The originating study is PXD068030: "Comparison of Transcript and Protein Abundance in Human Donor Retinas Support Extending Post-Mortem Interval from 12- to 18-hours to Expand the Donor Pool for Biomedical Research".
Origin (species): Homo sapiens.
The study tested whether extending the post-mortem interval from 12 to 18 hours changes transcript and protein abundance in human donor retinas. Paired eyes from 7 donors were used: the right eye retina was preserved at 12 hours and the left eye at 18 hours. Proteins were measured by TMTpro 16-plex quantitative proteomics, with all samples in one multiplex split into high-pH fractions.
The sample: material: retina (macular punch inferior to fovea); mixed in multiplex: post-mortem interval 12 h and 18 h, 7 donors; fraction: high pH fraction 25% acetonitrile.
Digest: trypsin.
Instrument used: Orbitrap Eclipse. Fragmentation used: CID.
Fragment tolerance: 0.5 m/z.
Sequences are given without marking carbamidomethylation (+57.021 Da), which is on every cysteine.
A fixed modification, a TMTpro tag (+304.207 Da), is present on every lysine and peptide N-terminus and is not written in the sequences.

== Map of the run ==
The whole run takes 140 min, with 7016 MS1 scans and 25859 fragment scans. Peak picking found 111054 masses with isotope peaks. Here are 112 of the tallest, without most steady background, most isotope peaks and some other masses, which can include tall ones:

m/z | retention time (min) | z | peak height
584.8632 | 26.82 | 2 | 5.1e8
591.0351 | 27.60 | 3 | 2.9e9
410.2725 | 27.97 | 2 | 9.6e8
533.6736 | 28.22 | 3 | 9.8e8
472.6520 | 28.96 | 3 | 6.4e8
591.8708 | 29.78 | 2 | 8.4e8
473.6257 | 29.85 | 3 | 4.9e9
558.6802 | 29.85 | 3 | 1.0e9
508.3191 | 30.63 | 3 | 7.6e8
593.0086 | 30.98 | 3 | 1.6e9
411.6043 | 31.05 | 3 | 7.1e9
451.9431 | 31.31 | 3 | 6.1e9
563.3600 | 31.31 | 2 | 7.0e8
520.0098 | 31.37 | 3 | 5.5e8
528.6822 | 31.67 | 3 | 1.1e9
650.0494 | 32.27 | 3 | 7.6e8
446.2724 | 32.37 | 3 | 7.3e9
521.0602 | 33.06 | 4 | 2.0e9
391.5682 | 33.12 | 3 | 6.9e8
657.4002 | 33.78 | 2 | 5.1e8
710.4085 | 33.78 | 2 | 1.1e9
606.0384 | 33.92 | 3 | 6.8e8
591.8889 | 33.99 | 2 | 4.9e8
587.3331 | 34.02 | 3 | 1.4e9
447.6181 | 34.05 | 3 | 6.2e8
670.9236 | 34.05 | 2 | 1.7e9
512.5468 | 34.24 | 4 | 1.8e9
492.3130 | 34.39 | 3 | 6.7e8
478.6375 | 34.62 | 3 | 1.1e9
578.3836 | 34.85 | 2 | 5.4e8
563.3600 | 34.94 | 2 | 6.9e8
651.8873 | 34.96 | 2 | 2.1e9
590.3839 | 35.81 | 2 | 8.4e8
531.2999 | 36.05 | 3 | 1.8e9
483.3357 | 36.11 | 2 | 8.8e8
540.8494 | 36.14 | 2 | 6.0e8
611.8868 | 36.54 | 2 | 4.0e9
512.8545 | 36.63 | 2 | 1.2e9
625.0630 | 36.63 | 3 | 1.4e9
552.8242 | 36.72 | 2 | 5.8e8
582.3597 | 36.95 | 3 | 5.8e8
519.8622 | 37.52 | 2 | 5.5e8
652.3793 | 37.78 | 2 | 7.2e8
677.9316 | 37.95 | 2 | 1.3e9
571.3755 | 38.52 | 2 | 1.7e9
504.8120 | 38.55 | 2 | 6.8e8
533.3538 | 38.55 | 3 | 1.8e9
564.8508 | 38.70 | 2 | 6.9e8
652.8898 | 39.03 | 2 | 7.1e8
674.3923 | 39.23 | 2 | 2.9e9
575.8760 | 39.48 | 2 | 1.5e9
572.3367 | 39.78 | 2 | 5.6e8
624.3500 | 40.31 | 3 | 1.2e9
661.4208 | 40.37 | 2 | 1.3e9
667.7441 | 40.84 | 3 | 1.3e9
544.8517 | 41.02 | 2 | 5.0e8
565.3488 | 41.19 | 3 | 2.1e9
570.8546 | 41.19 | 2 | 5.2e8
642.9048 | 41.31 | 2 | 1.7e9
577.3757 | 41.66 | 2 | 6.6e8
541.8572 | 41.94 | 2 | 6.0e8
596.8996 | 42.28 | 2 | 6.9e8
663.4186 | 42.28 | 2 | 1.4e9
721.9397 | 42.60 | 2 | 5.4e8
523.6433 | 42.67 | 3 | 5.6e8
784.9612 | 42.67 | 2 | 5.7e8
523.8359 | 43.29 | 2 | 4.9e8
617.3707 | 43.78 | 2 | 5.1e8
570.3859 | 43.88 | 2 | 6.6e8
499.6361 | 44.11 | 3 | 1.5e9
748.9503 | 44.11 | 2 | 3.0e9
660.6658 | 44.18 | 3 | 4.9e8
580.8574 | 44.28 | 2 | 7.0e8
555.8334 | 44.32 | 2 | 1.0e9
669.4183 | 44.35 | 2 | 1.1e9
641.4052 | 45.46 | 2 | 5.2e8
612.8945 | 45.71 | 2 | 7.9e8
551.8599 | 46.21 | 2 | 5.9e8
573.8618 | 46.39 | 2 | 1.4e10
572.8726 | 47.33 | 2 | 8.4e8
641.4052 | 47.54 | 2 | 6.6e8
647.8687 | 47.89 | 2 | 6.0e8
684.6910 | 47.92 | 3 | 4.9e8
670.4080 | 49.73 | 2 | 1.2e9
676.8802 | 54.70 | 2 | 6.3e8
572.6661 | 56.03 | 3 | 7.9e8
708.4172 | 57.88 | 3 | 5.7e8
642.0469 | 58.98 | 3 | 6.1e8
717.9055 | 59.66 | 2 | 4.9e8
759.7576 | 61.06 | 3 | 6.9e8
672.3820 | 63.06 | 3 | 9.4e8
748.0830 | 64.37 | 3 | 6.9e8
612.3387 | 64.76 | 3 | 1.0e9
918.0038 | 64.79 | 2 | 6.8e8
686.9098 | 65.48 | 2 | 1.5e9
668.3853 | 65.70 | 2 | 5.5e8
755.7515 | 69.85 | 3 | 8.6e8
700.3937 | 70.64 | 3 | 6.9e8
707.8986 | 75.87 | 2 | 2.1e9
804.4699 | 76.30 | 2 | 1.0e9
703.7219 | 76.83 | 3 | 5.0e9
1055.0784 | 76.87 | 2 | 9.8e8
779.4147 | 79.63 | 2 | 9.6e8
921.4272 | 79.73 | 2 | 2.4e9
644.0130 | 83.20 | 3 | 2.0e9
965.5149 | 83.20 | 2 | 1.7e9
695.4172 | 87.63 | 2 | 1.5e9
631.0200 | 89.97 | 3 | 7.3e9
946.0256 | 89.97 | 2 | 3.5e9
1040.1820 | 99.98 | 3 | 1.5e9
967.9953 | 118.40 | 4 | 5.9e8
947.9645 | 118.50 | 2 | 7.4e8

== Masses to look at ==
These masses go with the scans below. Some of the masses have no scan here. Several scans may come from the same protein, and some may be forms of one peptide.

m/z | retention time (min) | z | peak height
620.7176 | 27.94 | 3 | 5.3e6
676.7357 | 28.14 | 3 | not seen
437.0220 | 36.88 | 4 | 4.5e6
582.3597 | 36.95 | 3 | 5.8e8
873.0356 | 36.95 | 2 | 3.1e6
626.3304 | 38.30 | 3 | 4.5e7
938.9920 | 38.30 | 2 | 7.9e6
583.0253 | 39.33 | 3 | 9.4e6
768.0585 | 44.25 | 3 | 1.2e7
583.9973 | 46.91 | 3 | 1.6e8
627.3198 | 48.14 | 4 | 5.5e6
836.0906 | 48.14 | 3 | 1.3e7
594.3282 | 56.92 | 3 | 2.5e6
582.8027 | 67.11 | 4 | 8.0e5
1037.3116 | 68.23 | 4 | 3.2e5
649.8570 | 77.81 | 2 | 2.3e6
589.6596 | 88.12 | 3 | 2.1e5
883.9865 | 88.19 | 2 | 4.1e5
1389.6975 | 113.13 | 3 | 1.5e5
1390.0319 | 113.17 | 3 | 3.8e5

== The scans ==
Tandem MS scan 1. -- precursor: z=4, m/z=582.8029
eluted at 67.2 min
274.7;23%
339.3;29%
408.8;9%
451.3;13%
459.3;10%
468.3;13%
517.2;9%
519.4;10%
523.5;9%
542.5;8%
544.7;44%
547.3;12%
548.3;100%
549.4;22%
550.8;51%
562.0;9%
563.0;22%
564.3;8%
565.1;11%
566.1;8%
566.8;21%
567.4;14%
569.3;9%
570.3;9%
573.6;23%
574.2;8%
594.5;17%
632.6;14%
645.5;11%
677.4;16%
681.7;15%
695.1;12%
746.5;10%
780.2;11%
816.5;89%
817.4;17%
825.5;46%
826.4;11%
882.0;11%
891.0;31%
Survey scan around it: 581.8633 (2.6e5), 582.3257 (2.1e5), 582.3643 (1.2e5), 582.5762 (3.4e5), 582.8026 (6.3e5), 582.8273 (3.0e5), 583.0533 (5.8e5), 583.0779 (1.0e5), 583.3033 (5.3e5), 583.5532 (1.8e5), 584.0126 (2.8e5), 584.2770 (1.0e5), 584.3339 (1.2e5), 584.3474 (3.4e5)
What each peak is: y1 +K (451.3), y2 +P (548.3), y2++ (274.7), b9++ (681.7), b10++ +E (746.5), b12++ +GT (825.5), b12-H2O++ (816.5)
Ranking:
* LMHM[Oxidation]ADTIEEGTMPK (prob. 70%)
* LM[Oxidation]HMADTIEEGTMPK (prob. 20%)
* LMHMADTIEEGTM[Oxidation]PK (prob. 10%)

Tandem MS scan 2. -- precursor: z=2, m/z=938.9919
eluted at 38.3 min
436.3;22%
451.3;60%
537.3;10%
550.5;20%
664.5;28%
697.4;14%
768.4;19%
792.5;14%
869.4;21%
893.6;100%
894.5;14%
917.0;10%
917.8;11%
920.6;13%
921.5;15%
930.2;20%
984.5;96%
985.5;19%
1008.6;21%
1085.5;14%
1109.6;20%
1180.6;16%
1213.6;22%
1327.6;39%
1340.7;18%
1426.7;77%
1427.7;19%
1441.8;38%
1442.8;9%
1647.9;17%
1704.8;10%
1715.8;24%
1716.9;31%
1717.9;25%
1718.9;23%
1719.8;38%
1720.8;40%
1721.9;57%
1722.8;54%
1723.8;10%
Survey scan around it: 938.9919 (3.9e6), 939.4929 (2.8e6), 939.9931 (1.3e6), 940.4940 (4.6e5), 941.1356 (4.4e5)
What each peak is: y1 +K (451.3), y2 +V (550.5), y3 +N (664.5), y4 +Q (792.5), y5 +T (893.6), y6 +D (1008.6), y7 +T (1109.6), y8 +A (1180.6), y9 +C (1340.7), y10 +T (1441.8), b1 +M (436.3), b2 +T (537.3), b3 +C (697.4), b4 +A (768.4), b5 +T (869.4), b6 +D (984.5), b7 +T (1085.5), b8 +Q (1213.6), b9 +N (1327.6), b10 +V (1426.7), precursor-H2O++ (930.2), y5 isotope (894.5), b6 isotope (985.5), b10 isotope (1427.7), y10 isotope (1442.8)
Ranking:
* MTCATDTQNVK (prob. 99%)

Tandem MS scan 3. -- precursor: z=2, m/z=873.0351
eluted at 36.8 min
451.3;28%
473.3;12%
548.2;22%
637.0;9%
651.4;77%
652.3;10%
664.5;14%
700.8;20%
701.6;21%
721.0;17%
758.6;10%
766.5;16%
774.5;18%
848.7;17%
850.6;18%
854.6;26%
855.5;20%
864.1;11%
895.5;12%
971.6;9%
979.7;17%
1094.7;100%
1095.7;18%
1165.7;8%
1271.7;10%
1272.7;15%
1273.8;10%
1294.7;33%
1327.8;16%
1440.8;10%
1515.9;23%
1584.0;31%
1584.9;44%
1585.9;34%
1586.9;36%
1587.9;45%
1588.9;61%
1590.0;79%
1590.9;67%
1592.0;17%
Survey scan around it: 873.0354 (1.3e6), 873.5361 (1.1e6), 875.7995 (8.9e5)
What each peak is: y1 +K (451.3), y3 +AE (651.4), y4 +D (766.5), y5 +E (895.5), y6 +K (1327.8), y6++ (664.5), b2 +LK (850.6), b3 +E (979.7), b4 +D (1094.7), b5 +A (1165.7), b6 +E (1294.7), precursor-H2O++ (864.1), y3 isotope (652.3), b4 isotope (1095.7)
Ranking:
* LKEDAEK (prob. 98%)

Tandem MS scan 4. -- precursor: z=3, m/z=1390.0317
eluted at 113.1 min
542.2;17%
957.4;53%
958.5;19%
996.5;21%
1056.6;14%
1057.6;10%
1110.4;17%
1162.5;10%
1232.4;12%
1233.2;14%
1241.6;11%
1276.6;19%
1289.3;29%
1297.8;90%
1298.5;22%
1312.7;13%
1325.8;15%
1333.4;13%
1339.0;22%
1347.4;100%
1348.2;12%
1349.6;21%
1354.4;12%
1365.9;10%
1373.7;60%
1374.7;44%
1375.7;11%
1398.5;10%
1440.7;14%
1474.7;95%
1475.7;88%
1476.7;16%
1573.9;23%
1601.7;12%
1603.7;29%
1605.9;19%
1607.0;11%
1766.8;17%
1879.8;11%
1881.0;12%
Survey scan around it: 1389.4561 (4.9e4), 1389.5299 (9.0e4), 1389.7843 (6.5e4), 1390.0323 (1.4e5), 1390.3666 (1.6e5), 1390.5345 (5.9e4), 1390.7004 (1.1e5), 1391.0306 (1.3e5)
What each peak is: y8 (957.4), y9 +V (1056.6), y11 +GY (1276.6), y12 +P (1373.7), y13 +T (1474.7), y14 +V (1573.9), b6 (996.5), b20++ (1297.8), b21++ +V (1347.4), b26++ (1605.9), b19-H2O++ or b19-NH3++ (1232.4), y8 isotope (958.5), y9 isotope (1057.6), y12 isotope (1374.7), y13 isotope (1475.7)
Ranking:
* ASEYQLN[Deamidated]DSAGYYLSDLERLVTPGYVPTEQDVLR with an M+1 precursor (prob. 30%)
* ASEYQLNDSAGYYLSDLERLVTPGYVPTEQDVLR with an M+2 precursor (prob. 20%)
* ASEYQLNDSAGYYLSDLERLVTPGYVPTEQ[Deamidated]DVLR with an M+1 precursor (prob. 5%)
* anything else (prob. 45%)

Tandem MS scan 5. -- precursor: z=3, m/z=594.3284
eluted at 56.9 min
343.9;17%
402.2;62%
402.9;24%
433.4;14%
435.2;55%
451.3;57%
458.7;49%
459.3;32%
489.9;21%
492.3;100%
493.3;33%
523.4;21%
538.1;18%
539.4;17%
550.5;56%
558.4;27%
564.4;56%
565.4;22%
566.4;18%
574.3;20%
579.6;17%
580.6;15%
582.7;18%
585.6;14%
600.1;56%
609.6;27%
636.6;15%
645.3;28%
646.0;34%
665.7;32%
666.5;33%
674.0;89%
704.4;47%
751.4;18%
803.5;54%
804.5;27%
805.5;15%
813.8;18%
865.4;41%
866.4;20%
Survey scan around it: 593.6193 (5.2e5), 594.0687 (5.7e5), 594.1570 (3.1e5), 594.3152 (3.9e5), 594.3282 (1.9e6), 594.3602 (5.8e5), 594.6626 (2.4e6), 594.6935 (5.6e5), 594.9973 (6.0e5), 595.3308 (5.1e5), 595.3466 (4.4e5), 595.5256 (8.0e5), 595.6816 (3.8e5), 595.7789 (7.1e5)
What each peak is: y3 +PYR (435.2), y4 +G (492.3), y6 +CV (751.4), y7 +N (865.4), y8++ +L (489.9), y9++ +V (539.4), b4 (704.4), b5 +V (803.5), b6++ +L (458.7), b9++ +NCV (645.3), b10++ +G (674.0), b9-H2O++ (636.6), y7++ or b1 (433.4), y4 isotope (493.3), b5 isotope (804.5), y7 isotope (866.4)
Ranking:
* QATVVLNCVGPYR (prob. 99%)

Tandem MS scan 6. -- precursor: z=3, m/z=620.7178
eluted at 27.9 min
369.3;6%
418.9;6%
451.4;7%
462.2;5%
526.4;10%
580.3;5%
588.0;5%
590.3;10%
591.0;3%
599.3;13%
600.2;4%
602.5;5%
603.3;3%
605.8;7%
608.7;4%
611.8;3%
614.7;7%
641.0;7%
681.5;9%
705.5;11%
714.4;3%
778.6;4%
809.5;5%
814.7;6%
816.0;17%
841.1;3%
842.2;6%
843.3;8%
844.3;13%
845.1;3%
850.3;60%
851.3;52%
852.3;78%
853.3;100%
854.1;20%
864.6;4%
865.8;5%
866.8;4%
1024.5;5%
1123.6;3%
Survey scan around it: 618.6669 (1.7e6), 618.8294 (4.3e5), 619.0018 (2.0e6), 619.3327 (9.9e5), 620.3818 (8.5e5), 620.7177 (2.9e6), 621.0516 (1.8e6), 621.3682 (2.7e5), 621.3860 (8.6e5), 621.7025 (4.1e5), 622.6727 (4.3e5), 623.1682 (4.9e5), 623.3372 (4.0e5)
What each peak is: y1 +K (451.4), y2 +E (580.3), y3 +T (681.5), y4 +Q (809.5), y6 +SQ (1024.5), y7 +V (1123.6), b1++ +K (369.3), b2++ +V (418.9), b4++ +SQ (526.4), b5++ +Q (590.3), b6++ +T (641.0), b7++ +E (705.5)
Ranking:
* KVSQQTEK (prob. 90%)

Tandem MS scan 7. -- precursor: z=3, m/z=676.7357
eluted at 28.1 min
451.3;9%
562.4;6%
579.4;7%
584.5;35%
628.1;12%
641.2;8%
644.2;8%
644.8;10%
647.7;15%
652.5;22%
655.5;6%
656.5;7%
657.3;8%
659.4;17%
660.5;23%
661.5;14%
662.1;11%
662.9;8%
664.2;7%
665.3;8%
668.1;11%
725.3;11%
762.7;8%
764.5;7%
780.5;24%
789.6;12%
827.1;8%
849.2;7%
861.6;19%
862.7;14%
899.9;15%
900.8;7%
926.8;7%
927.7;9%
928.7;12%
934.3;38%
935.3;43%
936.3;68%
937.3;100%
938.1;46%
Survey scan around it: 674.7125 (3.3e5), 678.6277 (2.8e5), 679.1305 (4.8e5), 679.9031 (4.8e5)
What each peak is: y1 +K (451.3), y2 +Q (579.4), y4 +AN (764.5), y5 +P (861.6), y6++ +K (647.7), y8++ +TE (762.7), y9++ +E (827.1), b5++ (584.5), b9++ (789.6), y2-NH3 (562.4), b9-H2O++ (780.5), y5 isotope (862.7)
Ranking:
* AETEKPANQK (prob. 99%)

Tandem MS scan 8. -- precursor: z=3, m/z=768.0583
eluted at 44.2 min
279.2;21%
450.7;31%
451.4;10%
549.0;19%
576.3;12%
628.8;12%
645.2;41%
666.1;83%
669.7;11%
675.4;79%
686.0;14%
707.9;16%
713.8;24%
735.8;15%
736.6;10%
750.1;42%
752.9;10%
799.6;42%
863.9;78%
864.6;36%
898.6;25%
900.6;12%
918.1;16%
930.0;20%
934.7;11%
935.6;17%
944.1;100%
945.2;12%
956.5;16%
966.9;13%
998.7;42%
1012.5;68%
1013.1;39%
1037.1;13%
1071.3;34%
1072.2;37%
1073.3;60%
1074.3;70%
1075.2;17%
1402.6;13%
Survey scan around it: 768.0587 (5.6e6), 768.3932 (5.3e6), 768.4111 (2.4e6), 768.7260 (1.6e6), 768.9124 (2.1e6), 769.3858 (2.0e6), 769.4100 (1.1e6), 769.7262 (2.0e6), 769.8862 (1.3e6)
What each peak is: y2 +PY (279.2), y4 +CH (576.3), y11 (1402.6), y12++ +K (918.1), b2 +YK (900.6), b2++ (450.7), b4++ +PV (549.0), b5++ +C (628.8), b6++ +N (686.0), b7++ +Q (750.1), b8++ +V (799.6), b9++ +E (863.9), b10++ +C (944.1), b11++ +H (1012.5), b11+++ (675.4), b12+++ +P (707.9)
Ranking:
* YKPVCNQVECHPY (prob. 99%)

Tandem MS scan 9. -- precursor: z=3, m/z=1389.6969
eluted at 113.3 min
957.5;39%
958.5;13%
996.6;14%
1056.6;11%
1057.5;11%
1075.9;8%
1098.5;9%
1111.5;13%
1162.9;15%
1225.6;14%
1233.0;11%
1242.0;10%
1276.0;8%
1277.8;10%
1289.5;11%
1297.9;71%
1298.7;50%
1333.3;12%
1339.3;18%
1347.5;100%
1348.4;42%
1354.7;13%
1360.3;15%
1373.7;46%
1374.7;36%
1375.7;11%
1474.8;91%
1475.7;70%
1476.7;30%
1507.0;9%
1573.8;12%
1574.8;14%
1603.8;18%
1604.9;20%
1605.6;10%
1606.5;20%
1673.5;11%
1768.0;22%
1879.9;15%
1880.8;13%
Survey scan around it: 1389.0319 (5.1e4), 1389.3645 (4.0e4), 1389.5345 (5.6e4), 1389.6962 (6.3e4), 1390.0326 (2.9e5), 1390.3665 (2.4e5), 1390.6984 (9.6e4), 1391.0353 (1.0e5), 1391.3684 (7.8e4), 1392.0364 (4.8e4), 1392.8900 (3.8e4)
What each peak is: y8 (957.5), y9 +V (1056.6), y12 +PGY (1373.7), y13 +T (1474.8), y14 +V (1573.8), b6 (996.6), b8 +ND (1225.6), b12 (1603.8), b14 +YL (1879.9), b18++ (1162.9), b20++ +R[Deamidated]L (1297.9), b21++ +V (1347.5), y8 isotope (958.5), y12 isotope (1374.7), y13 isotope (1475.7), y14 isotope (1574.8), b12 isotope (1604.9), b14 isotope (1880.8)
Ranking:
* ASEYQLNDSAGYYLSDLER[Deamidated]LVTPGYVPTEQDVLR (prob. 60%)
* ASEYQLN[Deamidated]DSAGYYLSDLERLVTPGYVPTEQDVLR (prob. 25%)
* anything else (prob. 15%)

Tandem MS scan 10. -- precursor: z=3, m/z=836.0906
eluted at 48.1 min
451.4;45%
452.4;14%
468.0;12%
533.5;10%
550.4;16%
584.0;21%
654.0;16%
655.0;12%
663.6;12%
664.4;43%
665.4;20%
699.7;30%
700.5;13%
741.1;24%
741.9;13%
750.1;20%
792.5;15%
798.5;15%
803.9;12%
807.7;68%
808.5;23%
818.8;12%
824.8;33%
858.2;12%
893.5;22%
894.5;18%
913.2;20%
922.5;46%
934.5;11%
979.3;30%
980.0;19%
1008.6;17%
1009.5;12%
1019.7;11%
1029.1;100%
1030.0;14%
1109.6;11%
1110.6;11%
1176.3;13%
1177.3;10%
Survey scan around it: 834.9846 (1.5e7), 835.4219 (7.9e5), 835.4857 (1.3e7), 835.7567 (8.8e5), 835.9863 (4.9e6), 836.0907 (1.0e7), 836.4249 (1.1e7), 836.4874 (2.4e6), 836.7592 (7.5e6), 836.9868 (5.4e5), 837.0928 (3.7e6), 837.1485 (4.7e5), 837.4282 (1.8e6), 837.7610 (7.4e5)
Relative to scan 2, the neutral mass is about 629.28 Da heavier. The peaks in common include scan 2's y1, y2, y3, y4, y5, y6 and y7.
What each peak is: y1 +K (451.4), y2 +V (550.4), y3 +N (664.4), y4 +Q (792.5), y5 +T (893.5), y6 +D (1008.6), y7 +T (1109.6), b5 (934.5), b5++ (468.0), b6++ +M (533.5), b7++ +T (584.0), b9++ +CA (699.7), b10++ +T (750.1), b11++ +D (807.7), b12++ +T (858.2), b14++ +QN (979.3), b11-H2O++ (798.5), b15-H2O++ (1019.7), y1 isotope (452.4), y3 isotope (665.4), y6 isotope (1009.5)
Ranking:
* EIYSHMTCATDTQNVK (prob. 99%)

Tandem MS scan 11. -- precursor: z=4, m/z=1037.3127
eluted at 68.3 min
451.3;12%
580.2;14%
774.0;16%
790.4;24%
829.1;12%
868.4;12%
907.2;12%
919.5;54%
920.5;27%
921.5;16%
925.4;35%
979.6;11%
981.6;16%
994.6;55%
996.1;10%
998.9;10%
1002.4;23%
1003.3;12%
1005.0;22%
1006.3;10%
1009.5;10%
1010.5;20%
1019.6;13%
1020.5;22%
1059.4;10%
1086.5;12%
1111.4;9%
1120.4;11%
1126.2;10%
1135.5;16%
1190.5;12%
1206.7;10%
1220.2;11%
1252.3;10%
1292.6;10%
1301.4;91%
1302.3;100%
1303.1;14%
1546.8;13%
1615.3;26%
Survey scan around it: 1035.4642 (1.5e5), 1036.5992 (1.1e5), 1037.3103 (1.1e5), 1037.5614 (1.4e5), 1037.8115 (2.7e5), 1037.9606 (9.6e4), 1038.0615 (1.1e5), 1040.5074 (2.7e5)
What each peak is: y1 +K (451.3), y2 +E (580.2), y5 +PEL (919.5), y7 +TD (1135.5), y8 +A (1206.7), b5 (790.4), b8 +PTA (1059.4), b15++ (994.6), b17++ +PS (1086.5), b22++ (1301.4), y5 isotope (920.5)
Ranking:
* SDSPVPTAPTSGGPKPSTASAVPELATDPELEK (prob. 90%)

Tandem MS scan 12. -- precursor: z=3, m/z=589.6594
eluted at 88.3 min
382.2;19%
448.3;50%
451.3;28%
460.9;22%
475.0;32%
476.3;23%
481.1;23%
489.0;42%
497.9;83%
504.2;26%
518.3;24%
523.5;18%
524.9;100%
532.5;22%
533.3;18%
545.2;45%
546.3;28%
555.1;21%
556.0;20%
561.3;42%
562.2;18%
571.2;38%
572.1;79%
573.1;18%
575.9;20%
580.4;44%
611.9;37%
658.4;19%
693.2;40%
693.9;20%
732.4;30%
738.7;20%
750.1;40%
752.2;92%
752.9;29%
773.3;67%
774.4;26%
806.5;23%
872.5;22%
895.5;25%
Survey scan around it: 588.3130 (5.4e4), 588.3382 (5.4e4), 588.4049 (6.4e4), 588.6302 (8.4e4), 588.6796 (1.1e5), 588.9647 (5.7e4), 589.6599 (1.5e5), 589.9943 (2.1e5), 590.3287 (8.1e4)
What each peak is: y3 +LIH (382.2), y4 +Y (545.2), y5 +L (658.4), y6 +D (773.3), y7 +V (872.5), y8++ +Y (518.3), y9++ +D (575.9), b2 +AQ (504.2), b4 +LD (732.4), b5 +Y (895.5), b6++ +V (497.9), b8++ +DL (611.9), b9++ +Y (693.2), b10++ +L (750.1), b11++ +I (806.5), a2 (476.3), y6 isotope (774.4)
Ranking:
* AQLDYVDLYLIH (prob. 99%)

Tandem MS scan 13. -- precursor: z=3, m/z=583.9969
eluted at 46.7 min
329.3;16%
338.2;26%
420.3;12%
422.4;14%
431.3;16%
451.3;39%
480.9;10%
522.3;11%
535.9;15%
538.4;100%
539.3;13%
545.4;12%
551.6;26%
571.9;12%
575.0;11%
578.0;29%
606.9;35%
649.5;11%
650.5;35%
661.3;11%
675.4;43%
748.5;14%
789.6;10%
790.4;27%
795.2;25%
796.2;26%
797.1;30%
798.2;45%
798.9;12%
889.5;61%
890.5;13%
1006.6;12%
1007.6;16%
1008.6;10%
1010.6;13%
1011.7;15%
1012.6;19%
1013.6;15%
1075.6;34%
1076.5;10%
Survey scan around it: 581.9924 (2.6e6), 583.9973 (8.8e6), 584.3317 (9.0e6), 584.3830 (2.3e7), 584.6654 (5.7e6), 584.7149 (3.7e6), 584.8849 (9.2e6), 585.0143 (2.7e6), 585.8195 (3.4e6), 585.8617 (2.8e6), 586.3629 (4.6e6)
What each peak is: y1 +K (451.3), y2 +S (538.4), y3 +H (675.4), y3++ (338.2), y4++ +W (431.3), y5++ +V (480.9), y6++ +E (545.4), b4 (661.3), b5 +E (790.4), b6 +V (889.5), b7 +W (1075.6), b8++ +H (606.9), b9++ +S (650.5), precursor-H2O+++ (578.0), y2 isotope (539.3), b6 isotope (890.5), b7 isotope (1076.5)
Ranking:
* AVGEEVWHSK (prob. 99%)

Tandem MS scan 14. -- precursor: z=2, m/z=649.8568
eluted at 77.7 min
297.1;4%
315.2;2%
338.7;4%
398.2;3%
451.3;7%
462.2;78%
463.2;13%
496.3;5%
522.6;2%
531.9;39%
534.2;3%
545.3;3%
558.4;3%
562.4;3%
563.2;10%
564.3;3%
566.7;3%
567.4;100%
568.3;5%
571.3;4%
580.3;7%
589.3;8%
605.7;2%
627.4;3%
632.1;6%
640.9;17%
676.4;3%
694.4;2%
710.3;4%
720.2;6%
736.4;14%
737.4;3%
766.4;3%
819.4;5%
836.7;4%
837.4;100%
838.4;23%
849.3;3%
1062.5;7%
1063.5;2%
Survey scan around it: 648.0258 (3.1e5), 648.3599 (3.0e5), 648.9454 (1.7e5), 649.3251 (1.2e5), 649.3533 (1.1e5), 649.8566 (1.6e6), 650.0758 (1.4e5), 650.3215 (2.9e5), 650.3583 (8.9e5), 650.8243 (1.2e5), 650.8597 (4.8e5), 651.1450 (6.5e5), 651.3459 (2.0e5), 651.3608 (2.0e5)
What each peak is: y5 (462.2), y6 +T (563.2), y7 +F (710.3), b4 (589.3), b5 +F (736.4), b6 +T (837.4), b9 +PGA (1062.5), y6-H2O (545.3), b4-H2O (571.3), b6-H2O (819.4), precursor-H2O++ (640.9), y5 isotope (463.2), y6 isotope (564.3), b5 isotope (737.4), b6 isotope (838.4), b9 isotope (1063.5)
Ranking:
* AGGVFTPGAAF (prob. 90%)

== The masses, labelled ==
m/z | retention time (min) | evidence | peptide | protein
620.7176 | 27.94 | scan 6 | KVSQQTEK | PDCD5
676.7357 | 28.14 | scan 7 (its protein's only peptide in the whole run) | AETEKPANQK | RBM19 (rests on one peptide)
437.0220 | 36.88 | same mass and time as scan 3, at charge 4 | LKEDAEK | GNAT1
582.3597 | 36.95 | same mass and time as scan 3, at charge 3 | LKEDAEK | GNAT1
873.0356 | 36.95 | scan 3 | LKEDAEK | GNAT1
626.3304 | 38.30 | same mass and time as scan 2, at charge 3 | MTCATDTQNVK | GNAT1 (or a close relative)
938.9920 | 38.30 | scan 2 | MTCATDTQNVK | GNAT1 (or a close relative)
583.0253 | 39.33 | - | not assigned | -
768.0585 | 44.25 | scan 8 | YKPVCNQVECHPY | AKR1C3 (or a close relative)
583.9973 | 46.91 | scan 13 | AVGEEVWHSK | NCAM1
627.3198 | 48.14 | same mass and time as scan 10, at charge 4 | EIYSHMTCATDTQNVK | GNAT1 (or a close relative)
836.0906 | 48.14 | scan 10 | EIYSHMTCATDTQNVK | GNAT1 (or a close relative)
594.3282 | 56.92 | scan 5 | QATVVLNCVGPYR | SCCPDH
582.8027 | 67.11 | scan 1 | LMHM[Oxidation]ADTIEEGTMPK (site uncertain) | GNAT1
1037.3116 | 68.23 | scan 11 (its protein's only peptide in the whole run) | SDSPVPTAPTSGGPKPSTASAVPELATDPELEK | METTL3 (rests on one peptide)
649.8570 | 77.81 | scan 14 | AGGVFTPGAAF | SCCPDH
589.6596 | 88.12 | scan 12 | AQLDYVDLYLIH | AKR1C3
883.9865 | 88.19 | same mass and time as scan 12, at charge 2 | AQLDYVDLYLIH | AKR1C3
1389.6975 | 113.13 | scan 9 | ASEYQLNDSAGYYLSDLER[Deamidated]LVTPGYVPTEQDVLR (site uncertain) | GNAT1
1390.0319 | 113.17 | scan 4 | ASEYQLN[Deamidated]DSAGYYLSDLERLVTPGYVPTEQDVLR with an M+1 precursor (only a guess) | GNAT1, if the peptide is right

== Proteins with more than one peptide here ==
- Scans 1, 2, 3, 9 and 10: 5 peptides of Guanine nucleotide-binding protein G(t) subunit alpha-1 (GNAT1, P11488). These scans cover residues 19-25, 103-117, 139-172 and 314-329 of its 350 residues. 2 of the peptides could also come from a close relative. Scan 4 may belong here too.
- Scans 5 and 14: 2 peptides of Saccharopine dehydrogenase-like oxidoreductase (SCCPDH, Q8NBX0). These scans cover residues 91-103 and 395-405 of its 429 residues.
- Scans 8 and 12: 2 peptides of Aldo-keto reductase family 1 member C3 (AKR1C3, P42330). These scans cover residues 106-117 and 184-196 of its 323 residues. 1 of the peptides could also come from a close relative.